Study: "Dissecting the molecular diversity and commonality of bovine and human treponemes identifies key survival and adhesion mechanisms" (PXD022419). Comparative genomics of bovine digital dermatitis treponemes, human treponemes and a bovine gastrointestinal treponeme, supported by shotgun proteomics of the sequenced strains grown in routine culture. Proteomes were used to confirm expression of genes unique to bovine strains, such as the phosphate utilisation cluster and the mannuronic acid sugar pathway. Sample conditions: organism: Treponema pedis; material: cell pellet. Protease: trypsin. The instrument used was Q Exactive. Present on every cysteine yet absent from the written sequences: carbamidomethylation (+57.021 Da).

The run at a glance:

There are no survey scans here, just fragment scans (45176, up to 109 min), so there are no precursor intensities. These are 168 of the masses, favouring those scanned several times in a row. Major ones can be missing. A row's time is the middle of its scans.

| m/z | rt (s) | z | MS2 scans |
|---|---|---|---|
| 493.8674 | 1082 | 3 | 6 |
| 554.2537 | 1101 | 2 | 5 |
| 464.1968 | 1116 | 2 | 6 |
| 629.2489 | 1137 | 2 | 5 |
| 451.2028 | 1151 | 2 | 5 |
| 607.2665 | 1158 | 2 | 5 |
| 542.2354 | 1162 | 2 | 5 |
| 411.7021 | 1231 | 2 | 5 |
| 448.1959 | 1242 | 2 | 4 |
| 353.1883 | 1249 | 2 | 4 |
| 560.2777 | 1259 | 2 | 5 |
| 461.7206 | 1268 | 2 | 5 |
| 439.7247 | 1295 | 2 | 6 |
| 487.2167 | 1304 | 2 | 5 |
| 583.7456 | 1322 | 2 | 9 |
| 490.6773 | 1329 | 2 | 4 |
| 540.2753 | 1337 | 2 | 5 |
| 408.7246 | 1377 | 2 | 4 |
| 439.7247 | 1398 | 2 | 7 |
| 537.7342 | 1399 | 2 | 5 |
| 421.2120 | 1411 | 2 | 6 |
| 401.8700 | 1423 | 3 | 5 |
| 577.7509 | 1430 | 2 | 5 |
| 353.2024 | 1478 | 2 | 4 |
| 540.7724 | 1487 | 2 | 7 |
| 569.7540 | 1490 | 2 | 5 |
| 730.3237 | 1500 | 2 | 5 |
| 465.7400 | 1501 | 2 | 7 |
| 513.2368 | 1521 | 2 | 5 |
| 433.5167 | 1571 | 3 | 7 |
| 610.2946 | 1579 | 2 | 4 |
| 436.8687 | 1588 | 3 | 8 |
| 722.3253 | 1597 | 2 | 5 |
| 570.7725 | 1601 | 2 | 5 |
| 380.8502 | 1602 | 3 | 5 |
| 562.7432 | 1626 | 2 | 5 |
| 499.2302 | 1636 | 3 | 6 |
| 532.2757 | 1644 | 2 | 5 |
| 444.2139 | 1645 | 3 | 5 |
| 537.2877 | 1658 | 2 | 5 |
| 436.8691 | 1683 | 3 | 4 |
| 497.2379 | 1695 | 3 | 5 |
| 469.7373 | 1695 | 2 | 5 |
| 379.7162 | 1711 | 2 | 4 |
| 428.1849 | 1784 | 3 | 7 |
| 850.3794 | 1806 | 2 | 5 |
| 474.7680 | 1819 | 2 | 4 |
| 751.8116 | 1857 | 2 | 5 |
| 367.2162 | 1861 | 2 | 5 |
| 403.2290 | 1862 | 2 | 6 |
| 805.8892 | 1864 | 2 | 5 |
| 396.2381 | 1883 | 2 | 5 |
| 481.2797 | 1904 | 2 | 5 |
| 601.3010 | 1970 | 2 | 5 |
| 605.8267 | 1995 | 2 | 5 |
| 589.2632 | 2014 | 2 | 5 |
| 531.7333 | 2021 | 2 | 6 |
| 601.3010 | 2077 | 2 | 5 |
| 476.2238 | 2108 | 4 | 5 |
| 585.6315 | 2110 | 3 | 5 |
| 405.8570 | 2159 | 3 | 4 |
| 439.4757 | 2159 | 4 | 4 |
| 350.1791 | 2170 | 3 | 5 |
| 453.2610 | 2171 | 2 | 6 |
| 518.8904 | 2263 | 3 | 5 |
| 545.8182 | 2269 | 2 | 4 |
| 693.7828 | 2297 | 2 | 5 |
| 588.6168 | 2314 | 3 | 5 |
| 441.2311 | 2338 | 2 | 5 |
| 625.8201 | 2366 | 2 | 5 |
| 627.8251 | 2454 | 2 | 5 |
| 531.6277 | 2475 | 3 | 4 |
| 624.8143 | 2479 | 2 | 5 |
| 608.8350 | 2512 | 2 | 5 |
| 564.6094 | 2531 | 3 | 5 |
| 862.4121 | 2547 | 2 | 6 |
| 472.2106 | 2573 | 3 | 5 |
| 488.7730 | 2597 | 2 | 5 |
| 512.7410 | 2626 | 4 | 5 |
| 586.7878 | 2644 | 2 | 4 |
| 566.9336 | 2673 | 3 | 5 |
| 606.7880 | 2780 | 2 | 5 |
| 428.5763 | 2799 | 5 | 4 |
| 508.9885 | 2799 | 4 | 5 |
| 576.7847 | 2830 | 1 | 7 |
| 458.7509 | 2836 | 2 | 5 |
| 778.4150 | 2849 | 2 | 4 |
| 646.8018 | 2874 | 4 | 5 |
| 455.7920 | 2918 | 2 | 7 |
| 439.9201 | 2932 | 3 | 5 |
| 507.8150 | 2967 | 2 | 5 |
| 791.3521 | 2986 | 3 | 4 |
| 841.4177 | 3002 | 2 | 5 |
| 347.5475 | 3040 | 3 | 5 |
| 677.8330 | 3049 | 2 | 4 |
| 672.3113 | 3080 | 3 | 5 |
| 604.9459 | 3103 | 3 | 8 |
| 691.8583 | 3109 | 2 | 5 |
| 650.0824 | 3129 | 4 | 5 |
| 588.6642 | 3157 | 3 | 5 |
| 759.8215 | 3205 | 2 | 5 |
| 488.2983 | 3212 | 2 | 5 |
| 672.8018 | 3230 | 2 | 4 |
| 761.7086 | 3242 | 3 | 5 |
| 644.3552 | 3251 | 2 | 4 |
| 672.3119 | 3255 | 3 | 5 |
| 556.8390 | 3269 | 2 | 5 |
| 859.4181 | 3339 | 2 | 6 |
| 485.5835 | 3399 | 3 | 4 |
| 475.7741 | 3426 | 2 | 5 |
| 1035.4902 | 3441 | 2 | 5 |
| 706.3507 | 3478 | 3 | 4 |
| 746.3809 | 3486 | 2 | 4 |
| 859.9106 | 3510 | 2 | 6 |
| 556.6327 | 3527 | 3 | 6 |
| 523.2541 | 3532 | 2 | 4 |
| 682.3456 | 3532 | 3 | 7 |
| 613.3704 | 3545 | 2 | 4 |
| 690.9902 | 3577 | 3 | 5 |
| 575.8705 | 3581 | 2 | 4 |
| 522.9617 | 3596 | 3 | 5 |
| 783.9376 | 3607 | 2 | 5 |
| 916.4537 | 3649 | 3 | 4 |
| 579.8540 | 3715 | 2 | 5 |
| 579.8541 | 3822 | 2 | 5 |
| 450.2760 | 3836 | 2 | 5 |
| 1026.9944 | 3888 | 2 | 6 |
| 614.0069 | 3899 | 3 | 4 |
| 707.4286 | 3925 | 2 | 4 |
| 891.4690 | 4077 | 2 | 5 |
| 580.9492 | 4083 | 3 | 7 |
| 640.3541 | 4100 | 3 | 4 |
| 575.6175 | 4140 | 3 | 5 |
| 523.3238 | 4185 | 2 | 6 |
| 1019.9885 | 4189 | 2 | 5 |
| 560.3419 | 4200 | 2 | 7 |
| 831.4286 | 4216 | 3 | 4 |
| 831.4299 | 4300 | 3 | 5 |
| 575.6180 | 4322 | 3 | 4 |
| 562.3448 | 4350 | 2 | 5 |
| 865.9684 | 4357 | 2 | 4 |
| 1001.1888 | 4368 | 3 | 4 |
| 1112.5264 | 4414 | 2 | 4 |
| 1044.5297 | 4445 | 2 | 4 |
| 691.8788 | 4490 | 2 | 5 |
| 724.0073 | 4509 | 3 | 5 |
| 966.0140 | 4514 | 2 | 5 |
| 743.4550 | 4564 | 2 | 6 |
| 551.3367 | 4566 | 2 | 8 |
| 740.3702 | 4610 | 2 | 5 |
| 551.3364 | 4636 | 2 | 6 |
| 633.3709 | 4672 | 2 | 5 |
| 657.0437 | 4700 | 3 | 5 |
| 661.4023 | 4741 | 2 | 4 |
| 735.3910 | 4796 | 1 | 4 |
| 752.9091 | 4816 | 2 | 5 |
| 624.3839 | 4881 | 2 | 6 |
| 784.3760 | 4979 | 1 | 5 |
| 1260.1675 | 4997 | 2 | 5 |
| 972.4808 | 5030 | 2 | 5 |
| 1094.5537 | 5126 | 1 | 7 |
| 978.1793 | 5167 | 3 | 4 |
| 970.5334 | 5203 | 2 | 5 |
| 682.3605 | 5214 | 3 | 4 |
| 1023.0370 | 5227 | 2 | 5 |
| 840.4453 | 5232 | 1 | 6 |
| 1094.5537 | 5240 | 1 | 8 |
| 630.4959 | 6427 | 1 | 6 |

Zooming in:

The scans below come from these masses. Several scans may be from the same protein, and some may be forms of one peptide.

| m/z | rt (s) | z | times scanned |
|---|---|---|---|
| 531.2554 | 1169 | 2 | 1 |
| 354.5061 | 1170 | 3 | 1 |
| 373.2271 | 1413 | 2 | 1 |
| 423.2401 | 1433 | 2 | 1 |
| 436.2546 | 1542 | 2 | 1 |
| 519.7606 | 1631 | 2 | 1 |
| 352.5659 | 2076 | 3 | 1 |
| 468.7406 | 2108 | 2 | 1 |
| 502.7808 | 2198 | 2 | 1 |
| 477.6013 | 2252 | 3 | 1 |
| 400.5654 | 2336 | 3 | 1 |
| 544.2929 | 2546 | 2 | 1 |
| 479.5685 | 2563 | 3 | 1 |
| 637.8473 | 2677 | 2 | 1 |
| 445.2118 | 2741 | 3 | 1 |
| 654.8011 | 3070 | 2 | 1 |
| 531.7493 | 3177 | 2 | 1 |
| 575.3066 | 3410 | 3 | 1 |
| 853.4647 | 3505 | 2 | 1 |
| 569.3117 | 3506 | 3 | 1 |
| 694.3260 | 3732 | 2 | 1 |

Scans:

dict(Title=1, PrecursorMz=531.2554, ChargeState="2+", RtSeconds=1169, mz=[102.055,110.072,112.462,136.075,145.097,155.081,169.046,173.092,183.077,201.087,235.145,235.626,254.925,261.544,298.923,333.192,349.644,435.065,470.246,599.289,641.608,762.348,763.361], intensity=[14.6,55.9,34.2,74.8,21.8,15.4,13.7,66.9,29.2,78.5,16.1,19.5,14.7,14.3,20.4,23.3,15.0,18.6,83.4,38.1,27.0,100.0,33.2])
Peak annotations:
mz,ion
102.055,a1+
110.072,immonium H
136.075,immonium Y
173.092,a2+
183.077,b2-H2O+
201.087,b2+
235.626,y4++
333.192,y3+
470.246,y4+
599.289,y5+
762.348,y6+
Top candidate: EAVYEHASR
Confidence: 0.99

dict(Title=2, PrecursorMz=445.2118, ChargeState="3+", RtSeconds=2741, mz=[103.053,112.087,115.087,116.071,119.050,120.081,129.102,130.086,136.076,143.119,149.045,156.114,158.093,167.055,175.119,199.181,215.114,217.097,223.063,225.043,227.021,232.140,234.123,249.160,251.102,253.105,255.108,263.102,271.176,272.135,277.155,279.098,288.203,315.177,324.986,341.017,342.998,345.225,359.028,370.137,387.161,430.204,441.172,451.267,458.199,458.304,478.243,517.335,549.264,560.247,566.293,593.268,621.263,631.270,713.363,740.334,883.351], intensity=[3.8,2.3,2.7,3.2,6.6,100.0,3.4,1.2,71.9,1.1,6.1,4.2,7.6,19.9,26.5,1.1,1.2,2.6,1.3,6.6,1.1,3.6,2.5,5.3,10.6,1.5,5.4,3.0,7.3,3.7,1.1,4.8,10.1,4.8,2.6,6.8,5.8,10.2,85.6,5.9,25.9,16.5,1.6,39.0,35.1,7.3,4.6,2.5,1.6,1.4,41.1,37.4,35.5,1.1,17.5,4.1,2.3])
Peak annotations:
mz,ion
112.087,immonium R-NH3
120.081,immonium F
136.076,immonium Y
158.093,y1-NH3+
175.119,y1+
249.160,internal-YL-CO
251.102,internal-DY-CO
255.108,b2-NH3+
263.102,internal-FD
271.176,y2-NH3+
272.135,b2+
277.155,internal-YL
279.098,internal-DY
288.203,y2+
370.137,b3-NH3+
387.161,b3+
430.204,y6-NH3++
441.172,b4-NH3+
451.267,y3+
458.199,b4+
549.264,y4-NH3+
566.293,y4+
593.268,a5+
621.263,b5+
713.363,y5+
883.351,b7+
Top candidate: DRDAYFDYLR
Confidence: 0.99

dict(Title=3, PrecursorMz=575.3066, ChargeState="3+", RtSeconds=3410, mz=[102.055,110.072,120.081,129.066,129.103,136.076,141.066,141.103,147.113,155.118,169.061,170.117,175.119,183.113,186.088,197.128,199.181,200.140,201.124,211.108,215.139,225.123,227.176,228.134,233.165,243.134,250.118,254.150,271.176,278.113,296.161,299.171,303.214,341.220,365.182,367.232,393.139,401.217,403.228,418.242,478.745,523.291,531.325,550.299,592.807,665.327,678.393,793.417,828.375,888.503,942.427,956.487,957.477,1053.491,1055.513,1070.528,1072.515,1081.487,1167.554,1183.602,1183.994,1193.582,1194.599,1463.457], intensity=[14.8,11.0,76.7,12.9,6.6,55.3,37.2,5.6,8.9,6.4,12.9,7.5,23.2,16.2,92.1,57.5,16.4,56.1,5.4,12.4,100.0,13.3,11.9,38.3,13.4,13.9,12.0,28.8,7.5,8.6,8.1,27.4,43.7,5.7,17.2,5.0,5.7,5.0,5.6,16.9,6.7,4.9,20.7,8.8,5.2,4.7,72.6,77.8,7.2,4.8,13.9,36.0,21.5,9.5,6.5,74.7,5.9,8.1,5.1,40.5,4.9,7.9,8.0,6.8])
Peak annotations:
mz,ion
102.055,a1+
120.081,immonium F
129.103,y1-H2O+
136.076,immonium Y
147.113,y1+
186.088,internal-AN
199.181,internal-IL-CO
200.140,internal-NI-CO
215.139,a2+
225.123,b2-H2O+
227.176,internal-IL
228.134,internal-NI
243.134,b2+
250.118,internal-NY-CO
278.113,internal-NY
296.161,b3-H2O+
299.171,internal-LAN
303.214,y2+
341.220,internal-NIL
393.139,internal-NYD
401.217,y3-NH3+
418.242,y3+
478.745,y7++
523.291,b5-H2O+
531.325,y4+
678.393,y5+
793.417,y6+
956.487,y7+
1053.491,y8-NH3+
1070.528,y8+
1183.602,y9+
1193.582,b10+
Top candidate: ELANILNYDFIDRK
Confidence: 0.99

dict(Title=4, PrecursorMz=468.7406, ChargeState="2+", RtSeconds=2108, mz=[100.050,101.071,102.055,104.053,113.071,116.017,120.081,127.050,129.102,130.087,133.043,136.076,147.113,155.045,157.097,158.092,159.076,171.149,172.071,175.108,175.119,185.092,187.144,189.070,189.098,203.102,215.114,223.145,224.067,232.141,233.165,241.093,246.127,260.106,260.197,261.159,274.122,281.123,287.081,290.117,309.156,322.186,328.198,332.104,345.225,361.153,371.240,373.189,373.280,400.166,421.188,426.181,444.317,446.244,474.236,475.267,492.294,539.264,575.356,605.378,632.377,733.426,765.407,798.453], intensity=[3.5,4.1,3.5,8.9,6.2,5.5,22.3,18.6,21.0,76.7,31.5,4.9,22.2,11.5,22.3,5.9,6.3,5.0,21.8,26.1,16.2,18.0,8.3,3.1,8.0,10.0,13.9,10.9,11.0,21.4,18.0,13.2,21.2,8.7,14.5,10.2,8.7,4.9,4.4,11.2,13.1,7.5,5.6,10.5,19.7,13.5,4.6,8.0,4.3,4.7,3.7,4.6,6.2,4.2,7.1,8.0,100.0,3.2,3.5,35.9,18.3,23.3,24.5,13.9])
Peak annotations:
mz,ion
120.081,immonium F
133.043,immonium C(cam)
155.045,b2-NH3+
158.092,y1-NH3+
172.071,b2+
175.119,y1+
215.114,y2-NH3+
232.141,y2+
328.198,y3-NH3+
332.104,b3+
345.225,y3+
421.188,internal-CIF
475.267,y4-NH3+
492.294,y4+
605.378,y5+
765.407,y6+
Top candidate: GNCIFIGR
Confidence: 0.99
Probable second peptide in the scan: TTTGMALLK [z=2] - y1+ 147.113, b2+ 203.102, y2+ 260.197, y3+ 373.280, y4+ 444.317, y5+ 575.356, y6+ 632.377, y7+ 733.426

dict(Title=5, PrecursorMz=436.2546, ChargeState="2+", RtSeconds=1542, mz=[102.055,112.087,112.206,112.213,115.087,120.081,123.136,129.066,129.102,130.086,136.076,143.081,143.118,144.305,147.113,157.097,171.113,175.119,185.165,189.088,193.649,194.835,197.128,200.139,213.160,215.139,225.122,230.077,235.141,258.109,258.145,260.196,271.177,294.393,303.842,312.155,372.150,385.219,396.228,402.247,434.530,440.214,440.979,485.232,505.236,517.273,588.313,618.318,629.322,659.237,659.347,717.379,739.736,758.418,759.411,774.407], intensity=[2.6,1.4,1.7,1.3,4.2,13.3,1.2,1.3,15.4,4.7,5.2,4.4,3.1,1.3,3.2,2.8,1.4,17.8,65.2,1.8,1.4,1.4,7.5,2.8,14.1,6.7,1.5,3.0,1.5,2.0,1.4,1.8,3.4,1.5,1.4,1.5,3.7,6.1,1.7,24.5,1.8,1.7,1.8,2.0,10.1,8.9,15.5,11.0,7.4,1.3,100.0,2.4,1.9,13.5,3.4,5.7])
Peak annotations:
mz,ion
112.087,immonium R-NH3
115.087,internal-AA-CO
143.081,internal-AA
143.118,internal-VA-CO
171.113,internal-VA
175.119,y1+
185.165,a2+
213.160,b2+
230.077,internal-DN
258.109,internal-AAD
271.177,y2-NH3+
372.150,internal-AADN
385.219,y3-NH3+
402.247,y3+
517.273,y4+
588.313,y5+
659.347,y6+
758.418,y7+
Top candidate: LVAADNIR
Confidence: 0.99

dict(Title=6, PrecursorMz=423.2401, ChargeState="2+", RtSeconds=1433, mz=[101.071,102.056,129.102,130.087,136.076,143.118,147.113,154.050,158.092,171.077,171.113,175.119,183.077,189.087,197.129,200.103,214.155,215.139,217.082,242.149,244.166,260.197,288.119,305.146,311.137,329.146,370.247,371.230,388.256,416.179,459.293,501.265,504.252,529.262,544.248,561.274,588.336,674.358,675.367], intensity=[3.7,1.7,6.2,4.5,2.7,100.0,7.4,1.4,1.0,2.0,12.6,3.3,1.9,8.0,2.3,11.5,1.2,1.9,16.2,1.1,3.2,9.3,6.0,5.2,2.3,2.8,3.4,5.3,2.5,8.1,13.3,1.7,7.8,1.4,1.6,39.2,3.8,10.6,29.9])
Peak annotations:
mz,ion
101.071,immonium Q
102.056,immonium E
129.102,y1-H2O+
130.087,y1-NH3+
143.118,a2+
147.113,y1+
171.113,b2+
189.087,internal-SE-CO
200.103,internal-AQ
214.155,internal-QL-CO
217.082,internal-SE
242.149,internal-QL
260.197,y2+
288.119,internal-SEA
311.137,internal-EAQ-H2O
329.146,internal-EAQ
370.247,y3-H2O+
371.230,y3-NH3+
388.256,y3+
416.179,internal-SEAQ
459.293,y4+
588.336,y5+
675.367,y6+
Top candidate: GISEAQLK
Confidence: 0.99

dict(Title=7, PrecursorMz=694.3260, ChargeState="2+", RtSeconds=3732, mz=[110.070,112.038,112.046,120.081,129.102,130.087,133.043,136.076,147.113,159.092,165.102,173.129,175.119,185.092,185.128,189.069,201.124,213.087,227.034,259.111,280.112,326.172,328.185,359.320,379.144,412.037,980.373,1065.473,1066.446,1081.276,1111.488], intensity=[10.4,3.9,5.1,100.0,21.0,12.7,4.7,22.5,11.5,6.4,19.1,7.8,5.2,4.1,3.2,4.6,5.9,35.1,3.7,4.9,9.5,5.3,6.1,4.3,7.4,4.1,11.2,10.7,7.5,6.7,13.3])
Peak annotations: no ion series assigned
Top candidate: unassigned

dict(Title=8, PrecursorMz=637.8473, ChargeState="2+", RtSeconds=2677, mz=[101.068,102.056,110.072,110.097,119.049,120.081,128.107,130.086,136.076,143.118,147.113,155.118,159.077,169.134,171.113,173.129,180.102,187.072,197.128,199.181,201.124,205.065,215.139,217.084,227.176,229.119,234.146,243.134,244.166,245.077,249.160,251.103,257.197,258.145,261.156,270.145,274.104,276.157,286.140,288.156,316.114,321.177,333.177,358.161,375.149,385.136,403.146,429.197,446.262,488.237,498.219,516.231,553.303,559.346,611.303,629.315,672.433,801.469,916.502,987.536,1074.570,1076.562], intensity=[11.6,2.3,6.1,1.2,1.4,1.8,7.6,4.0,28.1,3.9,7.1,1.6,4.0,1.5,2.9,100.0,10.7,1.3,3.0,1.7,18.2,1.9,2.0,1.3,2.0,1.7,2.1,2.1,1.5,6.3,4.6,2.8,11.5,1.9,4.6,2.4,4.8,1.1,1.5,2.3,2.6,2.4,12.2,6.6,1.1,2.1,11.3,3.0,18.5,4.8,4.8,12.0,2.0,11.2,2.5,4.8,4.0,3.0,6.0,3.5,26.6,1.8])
Peak annotations:
mz,ion
102.056,immonium E
130.086,y1-NH3+
143.118,internal-LG-CO
147.113,y1+
159.077,internal-SA
171.113,internal-LG
173.129,a2+
187.072,internal-AD
199.181,internal-II-CO
201.124,b2+
215.139,internal-EI-CO
217.084,internal-DE-CO
227.176,internal-II
243.134,internal-EI
245.077,internal-DE
258.145,y2-H2O+
270.145,b3-H2O+
274.104,internal-SAD
276.157,y2+
288.156,b3+
316.114,internal-ADE
333.177,y3+
358.161,internal-DEI
403.146,internal-SADE
429.197,internal-ADEI
446.262,y4+
559.346,y5+
672.433,y6+
801.469,y7+
916.502,y8+
987.536,y9+
1074.570,y10+
Top candidate: TVSADEIILGEK
Confidence: 0.99

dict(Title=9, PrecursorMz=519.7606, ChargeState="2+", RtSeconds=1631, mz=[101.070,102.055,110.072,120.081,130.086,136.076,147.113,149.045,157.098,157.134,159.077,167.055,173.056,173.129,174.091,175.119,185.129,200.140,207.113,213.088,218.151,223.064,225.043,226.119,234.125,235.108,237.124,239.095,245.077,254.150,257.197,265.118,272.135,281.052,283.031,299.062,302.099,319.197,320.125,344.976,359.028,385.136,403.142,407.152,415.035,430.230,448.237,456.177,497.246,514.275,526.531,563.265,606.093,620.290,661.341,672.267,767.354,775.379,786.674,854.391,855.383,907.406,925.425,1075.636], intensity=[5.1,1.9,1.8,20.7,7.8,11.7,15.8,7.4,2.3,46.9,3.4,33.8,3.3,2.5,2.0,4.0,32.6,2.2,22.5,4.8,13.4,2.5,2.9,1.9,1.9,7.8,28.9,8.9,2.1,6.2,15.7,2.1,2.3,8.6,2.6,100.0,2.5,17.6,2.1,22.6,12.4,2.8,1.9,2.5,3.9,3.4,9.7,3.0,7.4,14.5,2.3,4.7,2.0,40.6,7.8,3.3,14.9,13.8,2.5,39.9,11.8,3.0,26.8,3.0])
Peak annotations:
mz,ion
102.055,immonium E
120.081,immonium F
130.086,y1-NH3+
147.113,y1+
157.134,a2+
159.077,internal-AS
173.056,internal-GD
185.129,b2+
200.140,y2-H2O+
207.113,internal-SF-CO
218.151,y2+
235.108,internal-SF
245.077,internal-DE
254.150,b3-H2O+
302.099,internal-GDE
319.197,y3+
320.125,internal-FGD
430.230,y4-H2O+
448.237,y4+
563.265,y5+
620.290,y6+
767.354,y7+
854.391,y8+
907.406,y9-H2O+
925.425,y9+
Top candidate: IASFGDETAK
Confidence: 0.99

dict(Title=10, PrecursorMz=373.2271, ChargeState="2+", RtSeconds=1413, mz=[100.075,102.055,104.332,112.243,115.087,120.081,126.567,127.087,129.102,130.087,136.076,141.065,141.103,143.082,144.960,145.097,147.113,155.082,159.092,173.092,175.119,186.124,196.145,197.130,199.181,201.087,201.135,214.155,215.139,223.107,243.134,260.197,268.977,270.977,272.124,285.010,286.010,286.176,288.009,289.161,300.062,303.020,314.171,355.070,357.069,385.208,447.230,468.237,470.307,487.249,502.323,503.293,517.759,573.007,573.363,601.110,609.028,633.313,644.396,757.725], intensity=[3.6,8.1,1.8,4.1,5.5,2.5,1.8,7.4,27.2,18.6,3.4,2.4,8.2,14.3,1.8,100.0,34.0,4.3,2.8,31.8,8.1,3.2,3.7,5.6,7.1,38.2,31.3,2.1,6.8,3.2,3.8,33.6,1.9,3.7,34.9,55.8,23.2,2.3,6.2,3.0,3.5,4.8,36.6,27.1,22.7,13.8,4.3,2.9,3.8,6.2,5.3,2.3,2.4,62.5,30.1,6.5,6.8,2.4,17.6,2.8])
Peak annotations:
mz,ion
102.055,immonium E
129.102,y1-H2O+
130.087,y1-NH3+
145.097,a2+
147.113,y1+
155.082,b2-H2O+
173.092,b2+
260.197,y2+
272.124,internal-AAE
314.171,internal-AEI
385.208,internal-AAEI
502.323,y4+
573.363,y5+
644.396,y6+
Top candidate: TAAEIIK
Confidence: 0.98

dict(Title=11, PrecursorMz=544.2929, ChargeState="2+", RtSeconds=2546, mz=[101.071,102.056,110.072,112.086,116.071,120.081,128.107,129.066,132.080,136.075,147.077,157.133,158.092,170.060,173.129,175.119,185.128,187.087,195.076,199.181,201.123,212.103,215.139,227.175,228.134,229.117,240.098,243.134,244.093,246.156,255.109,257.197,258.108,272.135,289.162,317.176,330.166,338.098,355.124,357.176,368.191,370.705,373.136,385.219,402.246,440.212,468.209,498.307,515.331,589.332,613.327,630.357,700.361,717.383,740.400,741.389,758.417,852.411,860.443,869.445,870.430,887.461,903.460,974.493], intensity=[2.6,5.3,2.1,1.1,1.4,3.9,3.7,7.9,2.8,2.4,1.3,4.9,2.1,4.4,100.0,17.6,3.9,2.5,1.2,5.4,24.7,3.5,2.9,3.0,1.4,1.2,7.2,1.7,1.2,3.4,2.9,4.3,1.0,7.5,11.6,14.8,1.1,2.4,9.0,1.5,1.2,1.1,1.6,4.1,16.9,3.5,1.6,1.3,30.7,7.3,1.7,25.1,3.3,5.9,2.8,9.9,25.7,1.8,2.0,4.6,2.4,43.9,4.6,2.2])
Peak annotations:
mz,ion
101.071,immonium Q
102.056,immonium E
112.086,immonium R-NH3
158.092,y1-NH3+
173.129,a2+
175.119,y1+
199.181,internal-LL-CO
201.123,b2+
215.139,internal-LE-CO
227.175,internal-LL
228.134,internal-LN
229.117,internal-DL
240.098,internal-EQ-H2O
243.134,internal-LE
244.093,internal-QD
258.108,internal-EQ
272.135,y2-NH3+
289.162,y2+
330.166,b3+
355.124,internal-EQD-H2O
357.176,internal-QDL
370.705,y6-H2O++
373.136,internal-EQD
385.219,y3-NH3+
402.246,y3+
440.212,b4-H2O+
498.307,y4-NH3+
515.331,y4+
613.327,y5-NH3+
630.357,y5+
740.400,y6-H2O+
741.389,y6-NH3+
758.417,y6+
869.445,y7-H2O+
870.430,y7-NH3+
887.461,y7+
Top candidate: SLEQDLLNR
Confidence: 0.99

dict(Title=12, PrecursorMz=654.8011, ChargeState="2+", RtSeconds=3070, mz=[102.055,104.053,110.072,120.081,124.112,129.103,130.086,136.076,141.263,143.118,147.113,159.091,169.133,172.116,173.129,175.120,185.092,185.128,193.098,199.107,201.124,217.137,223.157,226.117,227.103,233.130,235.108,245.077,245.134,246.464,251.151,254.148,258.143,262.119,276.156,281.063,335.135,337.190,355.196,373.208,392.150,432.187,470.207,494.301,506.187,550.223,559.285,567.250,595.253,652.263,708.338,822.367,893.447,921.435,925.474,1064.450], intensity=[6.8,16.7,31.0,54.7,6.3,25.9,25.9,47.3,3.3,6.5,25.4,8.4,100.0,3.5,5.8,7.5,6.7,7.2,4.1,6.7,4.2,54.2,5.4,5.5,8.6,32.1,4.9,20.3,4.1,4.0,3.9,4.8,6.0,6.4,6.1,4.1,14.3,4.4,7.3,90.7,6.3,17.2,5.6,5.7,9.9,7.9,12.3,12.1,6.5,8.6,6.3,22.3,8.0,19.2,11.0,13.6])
Peak annotations:
mz,ion
102.055,immonium E
104.053,immonium M
120.081,immonium F
129.103,y1-H2O+
130.086,y1-NH3+
147.113,y1+
159.091,immonium W
217.137,a2+
245.134,b2+
258.143,y2-H2O+
276.156,y2+
355.196,y3-H2O+
373.208,y3+
506.187,internal-DEFN
559.285,y4+
1064.450,y8+
Top candidate: IMDEFNWPEK
Confidence: 0.99

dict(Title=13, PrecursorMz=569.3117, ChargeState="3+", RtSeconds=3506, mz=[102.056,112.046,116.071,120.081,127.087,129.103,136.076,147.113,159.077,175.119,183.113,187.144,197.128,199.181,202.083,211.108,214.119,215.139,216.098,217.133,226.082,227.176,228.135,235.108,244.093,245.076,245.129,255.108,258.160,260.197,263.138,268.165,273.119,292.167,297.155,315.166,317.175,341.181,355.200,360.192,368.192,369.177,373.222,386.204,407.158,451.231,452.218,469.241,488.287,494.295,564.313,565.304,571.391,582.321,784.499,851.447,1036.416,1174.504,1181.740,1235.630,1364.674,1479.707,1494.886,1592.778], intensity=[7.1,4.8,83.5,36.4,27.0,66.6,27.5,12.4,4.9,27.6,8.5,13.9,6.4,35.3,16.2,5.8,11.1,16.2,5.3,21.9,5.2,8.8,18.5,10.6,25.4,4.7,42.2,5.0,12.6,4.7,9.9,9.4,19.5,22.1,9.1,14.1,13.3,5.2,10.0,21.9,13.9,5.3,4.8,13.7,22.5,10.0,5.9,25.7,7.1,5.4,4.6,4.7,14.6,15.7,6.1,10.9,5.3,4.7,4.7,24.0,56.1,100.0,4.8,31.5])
Peak annotations:
mz,ion
102.056,immonium E
116.071,y1+
120.081,immonium F
136.076,immonium Y
211.108,b2-NH3+
228.135,b2+
245.129,y2-H2O+
255.108,internal-NSA-H2O
263.138,y2+
273.119,internal-NSA
297.155,b3-H2O+
315.166,b3+
360.192,y3+
368.192,b4-H2O+
369.177,b4-NH3+
373.222,internal-KPF
386.204,b4+
407.158,internal-NEY
488.287,y4+
582.321,b6-H2O+
Top candidate: INSAITIVNEYKPFP
Confidence: 0.99

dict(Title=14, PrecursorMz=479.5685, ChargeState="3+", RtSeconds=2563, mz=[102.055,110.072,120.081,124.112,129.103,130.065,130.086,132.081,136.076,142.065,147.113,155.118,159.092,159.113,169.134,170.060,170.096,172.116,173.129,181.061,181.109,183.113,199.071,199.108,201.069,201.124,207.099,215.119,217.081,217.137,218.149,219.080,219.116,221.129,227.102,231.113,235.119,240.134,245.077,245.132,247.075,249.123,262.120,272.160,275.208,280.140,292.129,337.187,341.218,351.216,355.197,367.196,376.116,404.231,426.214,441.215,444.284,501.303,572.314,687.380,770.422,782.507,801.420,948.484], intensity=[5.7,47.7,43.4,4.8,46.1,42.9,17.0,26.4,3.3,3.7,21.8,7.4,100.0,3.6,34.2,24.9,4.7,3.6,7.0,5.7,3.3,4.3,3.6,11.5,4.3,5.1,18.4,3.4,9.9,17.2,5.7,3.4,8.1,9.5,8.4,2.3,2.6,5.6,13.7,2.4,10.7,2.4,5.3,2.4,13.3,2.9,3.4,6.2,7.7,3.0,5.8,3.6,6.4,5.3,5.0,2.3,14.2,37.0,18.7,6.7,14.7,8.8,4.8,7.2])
Compared with scan 12, this peptide measures about 128.10 Da heavier. Recurring here: that scan's b2+ and y1+. Moved by the same mass: that scan's y3+ to 501.303 (y4+ here), y4+ to 687.380 (y5+ here).
Peak annotations:
mz,ion
102.055,immonium E
120.081,immonium F
129.103,y1-H2O+
130.086,y1-NH3+
147.113,y1+
159.092,immonium W
217.137,a2+
245.132,b2+
275.208,y2+
337.187,internal-PEK-H2O
355.197,internal-PEK
376.116,internal-MDE
501.303,y4+
687.380,y5+
801.420,y6+
948.484,y7+
Top candidate: IMDEFNWPEKK
Confidence: 0.98

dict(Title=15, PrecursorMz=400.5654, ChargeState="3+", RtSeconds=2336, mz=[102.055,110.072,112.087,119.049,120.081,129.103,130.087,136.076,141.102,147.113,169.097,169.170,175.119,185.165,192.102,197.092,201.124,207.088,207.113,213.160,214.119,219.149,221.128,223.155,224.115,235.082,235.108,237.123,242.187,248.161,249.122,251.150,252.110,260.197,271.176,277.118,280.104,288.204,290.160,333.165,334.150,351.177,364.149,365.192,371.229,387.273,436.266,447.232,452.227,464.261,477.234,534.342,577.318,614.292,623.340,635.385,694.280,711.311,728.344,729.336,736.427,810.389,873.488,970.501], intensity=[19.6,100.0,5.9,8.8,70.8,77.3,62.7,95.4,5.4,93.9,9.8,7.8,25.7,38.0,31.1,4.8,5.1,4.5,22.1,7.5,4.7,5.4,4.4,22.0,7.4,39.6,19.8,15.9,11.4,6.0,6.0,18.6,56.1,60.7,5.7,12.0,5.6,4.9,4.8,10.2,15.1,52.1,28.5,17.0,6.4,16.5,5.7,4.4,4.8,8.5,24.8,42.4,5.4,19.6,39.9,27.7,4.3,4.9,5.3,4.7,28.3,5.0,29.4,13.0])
Peak annotations:
mz,ion
102.055,immonium E
110.072,immonium H
120.081,immonium F
129.103,y1-H2O+
130.087,y1-NH3+
147.113,y1+
185.165,a2+
213.160,b2+
242.187,y2-H2O+
260.197,y2+
351.177,internal-VNH
364.149,internal-SFE
365.192,internal-NHI
371.229,y3-H2O+
436.266,a4+
447.232,b4-NH3+
452.227,internal-NHIS
464.261,b4+
477.234,internal-ISFE
623.340,y5+
736.427,y6+
873.488,y7+
970.501,y8-NH3+
Top candidate: IVNHISFEIK
Confidence: 0.95

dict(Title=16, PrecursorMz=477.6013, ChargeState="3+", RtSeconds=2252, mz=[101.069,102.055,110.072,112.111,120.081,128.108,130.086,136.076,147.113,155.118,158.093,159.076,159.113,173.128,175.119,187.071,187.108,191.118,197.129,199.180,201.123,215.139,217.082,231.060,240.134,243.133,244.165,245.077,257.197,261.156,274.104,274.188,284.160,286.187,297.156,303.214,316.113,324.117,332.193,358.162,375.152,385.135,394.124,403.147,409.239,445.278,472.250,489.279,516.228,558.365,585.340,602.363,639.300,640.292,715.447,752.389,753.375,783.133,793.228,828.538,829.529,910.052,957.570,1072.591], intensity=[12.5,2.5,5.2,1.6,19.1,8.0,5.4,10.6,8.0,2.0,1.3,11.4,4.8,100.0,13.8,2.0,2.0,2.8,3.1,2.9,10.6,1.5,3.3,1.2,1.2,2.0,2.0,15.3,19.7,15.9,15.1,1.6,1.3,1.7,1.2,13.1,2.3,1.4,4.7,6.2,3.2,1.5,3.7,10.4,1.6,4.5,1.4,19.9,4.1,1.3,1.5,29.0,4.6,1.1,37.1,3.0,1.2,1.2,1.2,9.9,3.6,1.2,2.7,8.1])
Compared with scan 8, the neutral mass is about 156.10 Da heavier. Recurring here: that scan's b2+. Shifted by that mass: that scan's y1+ to 303.214 (y2+ here), y3+ to 489.279 (y4+ here), y4+ to 602.363 (y5+ here), y5+ to 715.447 (y6+ here), y6+ to 828.538 (y7+ here).
Peak annotations:
mz,ion
102.055,immonium E
158.093,y1-NH3+
159.076,internal-SA
159.113,internal-VS-CO
173.128,a2+
175.119,y1+
187.071,internal-AD
187.108,internal-VS
201.123,b2+
215.139,internal-EI-CO
217.082,internal-DE-CO
243.133,internal-EI
245.077,internal-DE
274.104,internal-SAD
286.187,y2-NH3+
303.214,y2+
316.113,internal-ADE
358.162,internal-DEI
403.147,internal-SADE
472.250,y4-NH3+
489.279,y4+
585.340,y5-NH3+
602.363,y5+
715.447,y6+
828.538,y7+
957.570,y8+
1072.591,y9+
Top candidate: TVSADEIILGEKR
Confidence: 0.99

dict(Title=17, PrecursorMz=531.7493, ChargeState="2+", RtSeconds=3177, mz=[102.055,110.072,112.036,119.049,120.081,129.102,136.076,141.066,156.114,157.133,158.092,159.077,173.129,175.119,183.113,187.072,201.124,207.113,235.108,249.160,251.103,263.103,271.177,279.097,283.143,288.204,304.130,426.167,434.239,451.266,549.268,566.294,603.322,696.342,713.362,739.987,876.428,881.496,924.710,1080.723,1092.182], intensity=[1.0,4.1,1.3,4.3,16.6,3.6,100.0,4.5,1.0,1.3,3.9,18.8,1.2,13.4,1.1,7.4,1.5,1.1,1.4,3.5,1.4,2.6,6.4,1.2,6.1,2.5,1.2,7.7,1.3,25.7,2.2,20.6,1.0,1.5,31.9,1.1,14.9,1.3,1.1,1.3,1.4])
Compared with scan 2, the neutral mass is about 271.13 Da lighter. Shared peaks include scan 2's y1+, y2+, y3+, y4+ and y5+. Moved by the same mass: that scan's b4+ to 187.072 (b2+ here).
Peak annotations:
mz,ion
120.081,immonium F
136.076,immonium Y
158.092,y1-NH3+
159.077,a2+
175.119,y1+
187.072,b2+
207.113,internal-AY-CO
235.108,internal-AY
251.103,internal-DY-CO
263.103,internal-FD
271.177,y2-NH3+
279.097,internal-DY
288.204,y2+
426.167,internal-YFD
434.239,y3-NH3+
451.266,y3+
549.268,y4-NH3+
566.294,y4+
696.342,y5-NH3+
713.362,y5+
876.428,y6+
Top candidate: DAYFDYLR
Confidence: 0.99

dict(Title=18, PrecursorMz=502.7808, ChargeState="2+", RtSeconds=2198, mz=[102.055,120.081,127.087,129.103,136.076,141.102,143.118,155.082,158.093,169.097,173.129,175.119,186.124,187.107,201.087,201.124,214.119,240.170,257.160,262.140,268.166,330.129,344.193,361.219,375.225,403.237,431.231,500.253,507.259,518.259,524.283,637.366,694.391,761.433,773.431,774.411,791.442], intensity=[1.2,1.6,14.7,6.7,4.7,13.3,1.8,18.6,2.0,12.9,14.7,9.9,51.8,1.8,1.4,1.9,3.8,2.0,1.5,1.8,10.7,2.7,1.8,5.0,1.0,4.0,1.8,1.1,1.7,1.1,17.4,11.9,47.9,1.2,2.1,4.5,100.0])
Peak annotations:
mz,ion
127.087,internal-PG-CO
136.076,immonium Y
155.082,internal-PG
158.093,y1-NH3+
169.097,internal-SV-H2O
175.119,y1+
186.124,a2+
187.107,internal-SV
214.119,b2+
257.160,y2-NH3+
268.166,internal-PGL
344.193,y3-NH3+
361.219,y3+
431.231,internal-PGLY
507.259,y4-NH3+
518.259,internal-PGLYS
524.283,y4+
637.366,y5+
694.391,y6+
773.431,y7-H2O+
774.411,y7-NH3+
791.442,y7+
Top candidate: NVPGLYSVR
Confidence: 0.99

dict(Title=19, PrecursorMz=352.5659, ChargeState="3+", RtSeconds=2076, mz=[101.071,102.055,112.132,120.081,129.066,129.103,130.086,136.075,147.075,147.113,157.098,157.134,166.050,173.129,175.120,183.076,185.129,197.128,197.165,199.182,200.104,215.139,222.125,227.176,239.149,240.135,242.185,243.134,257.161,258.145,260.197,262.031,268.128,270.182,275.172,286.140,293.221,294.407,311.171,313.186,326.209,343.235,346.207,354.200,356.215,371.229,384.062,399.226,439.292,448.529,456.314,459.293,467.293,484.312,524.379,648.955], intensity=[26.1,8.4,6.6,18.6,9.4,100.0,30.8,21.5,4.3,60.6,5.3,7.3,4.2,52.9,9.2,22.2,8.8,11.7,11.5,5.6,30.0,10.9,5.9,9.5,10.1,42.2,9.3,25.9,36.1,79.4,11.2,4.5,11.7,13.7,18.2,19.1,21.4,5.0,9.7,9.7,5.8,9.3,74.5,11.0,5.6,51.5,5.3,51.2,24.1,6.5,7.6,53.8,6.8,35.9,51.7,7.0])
Peak annotations:
mz,ion
101.071,immonium Q
102.055,immonium E
129.103,y1-H2O+
130.086,y1-NH3+
147.113,y1+
242.185,b2+
257.161,y2-H2O+
258.145,y2-NH3+
275.172,y2+
313.186,internal-LAQ
343.235,y6++
346.207,y3+
354.200,b3-NH3+
356.215,internal-ELL
371.229,b3+
459.293,y4+
467.293,b4-NH3+
484.312,b4+
Top candidate: IKELLLAQK
Confidence: 0.99

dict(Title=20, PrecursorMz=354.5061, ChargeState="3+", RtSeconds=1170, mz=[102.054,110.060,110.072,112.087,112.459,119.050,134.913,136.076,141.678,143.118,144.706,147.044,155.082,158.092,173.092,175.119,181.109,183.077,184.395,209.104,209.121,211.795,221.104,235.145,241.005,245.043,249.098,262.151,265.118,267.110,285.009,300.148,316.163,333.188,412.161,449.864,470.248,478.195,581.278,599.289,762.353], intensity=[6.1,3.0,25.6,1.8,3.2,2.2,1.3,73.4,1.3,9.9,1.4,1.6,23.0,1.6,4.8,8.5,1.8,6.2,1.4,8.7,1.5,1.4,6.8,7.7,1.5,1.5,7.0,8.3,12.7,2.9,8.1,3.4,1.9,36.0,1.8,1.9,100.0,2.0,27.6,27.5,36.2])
Same neutral mass as scan 1, at another charge and at about the same time. The peaks in common include that scan's y3+, y4+, y5+ and y6+.
Peak annotations:
mz,ion
102.054,a1+
110.072,immonium H
112.087,immonium R-NH3
136.076,immonium Y
158.092,y1-NH3+
173.092,a2+
175.119,y1+
181.109,internal-HA-CO
183.077,b2-H2O+
209.104,internal-HA
249.098,internal-EH-H2O
262.151,y2+
267.110,internal-EH
300.148,y5++
316.163,y3-NH3+
333.188,y3+
470.248,y4+
581.278,y5-H2O+
599.289,y5+
762.353,y6+
Top candidate: EAVYEHASR
Confidence: 0.99

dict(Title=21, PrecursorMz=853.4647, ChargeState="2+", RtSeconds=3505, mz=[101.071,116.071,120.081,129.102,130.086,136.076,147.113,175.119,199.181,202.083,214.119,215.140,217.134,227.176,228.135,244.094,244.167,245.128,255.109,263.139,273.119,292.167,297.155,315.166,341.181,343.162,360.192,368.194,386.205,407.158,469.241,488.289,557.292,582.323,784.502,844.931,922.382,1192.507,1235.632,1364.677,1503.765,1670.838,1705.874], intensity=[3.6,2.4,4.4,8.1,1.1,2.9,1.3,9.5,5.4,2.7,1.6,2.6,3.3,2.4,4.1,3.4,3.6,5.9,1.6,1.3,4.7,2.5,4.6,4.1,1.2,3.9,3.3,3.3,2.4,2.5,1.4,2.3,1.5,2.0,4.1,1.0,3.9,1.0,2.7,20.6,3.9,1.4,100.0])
The same neutral mass as scan 13, in a different charge state and at about the same time. Recurring here: that scan's b2+, b3+, b4+, y1+, y2+, y3+ and y4+.
Peak annotations:
mz,ion
116.071,y1+
120.081,immonium F
136.076,immonium Y
228.135,b2+
245.128,y2-H2O+
263.139,y2+
297.155,b3-H2O+
315.166,b3+
360.192,y3+
368.194,b4-H2O+
386.205,b4+
488.289,y4+
582.323,b6-H2O+
Top candidate: INSAITIVNEYKPFP
Confidence: 0.90

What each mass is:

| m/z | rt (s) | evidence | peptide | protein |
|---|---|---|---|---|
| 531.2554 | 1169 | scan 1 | EAVYEHASR | Transport-associated protein (S6A925) |
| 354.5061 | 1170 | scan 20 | EAVYEHASR | Transport-associated protein (S6A925) |
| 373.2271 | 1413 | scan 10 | TAAEIIK | Transport-associated protein (S6A925) |
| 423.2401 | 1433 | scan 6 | GISEAQLK | Transport-associated protein (S6A925) |
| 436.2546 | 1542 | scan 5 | LVAADNIR | Transport-associated protein (S6A925) |
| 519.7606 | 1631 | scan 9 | IASFGDETAK | Transport-associated protein (S6A925) |
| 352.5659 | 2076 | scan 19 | IKELLLAQK | Transport-associated protein (S6A925) |
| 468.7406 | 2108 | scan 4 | GNCIFIGR | Transport-associated protein (S6A925) |
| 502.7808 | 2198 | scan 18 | NVPGLYSVR | Transport-associated protein (S6A925) |
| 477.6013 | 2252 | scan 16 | TVSADEIILGEKR | Transport-associated protein (S6A925) |
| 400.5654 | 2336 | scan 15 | IVNHISFEIK | Transport-associated protein (S6A925) |
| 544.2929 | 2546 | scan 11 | SLEQDLLNR | Transport-associated protein (S6A925) |
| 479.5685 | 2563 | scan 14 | IMDEFNWPEKK | Transport-associated protein (S6A925) |
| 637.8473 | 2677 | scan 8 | TVSADEIILGEK | Transport-associated protein (S6A925) |
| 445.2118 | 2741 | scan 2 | DRDAYFDYLR | Transport-associated protein (S6A925) |
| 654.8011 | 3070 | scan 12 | IMDEFNWPEK | Transport-associated protein (S6A925) |
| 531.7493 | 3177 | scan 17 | DAYFDYLR | Transport-associated protein (S6A925) |
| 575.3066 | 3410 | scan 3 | ELANILNYDFIDRK | Transport-associated protein (S6A925) |
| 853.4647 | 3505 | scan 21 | INSAITIVNEYKPFP | Transport-associated protein (S6A925) |
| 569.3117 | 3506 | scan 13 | INSAITIVNEYKPFP | Transport-associated protein (S6A925) |
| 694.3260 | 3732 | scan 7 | no label | - |

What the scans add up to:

- Scans 1, 2, 3, 4, 5, 6, 8, 9, 10, 11, 12, 13, 14, 15, 16, 17, 18, 19, 20 and 21: 18 peptides of Transport-associated protein (TPE_2365, S6A925, Treponema pedis). These scans cover residues 10-50, 66-92, 100-116, 120-130, 173-179, 185-216 and 259-273 of its 273 residues.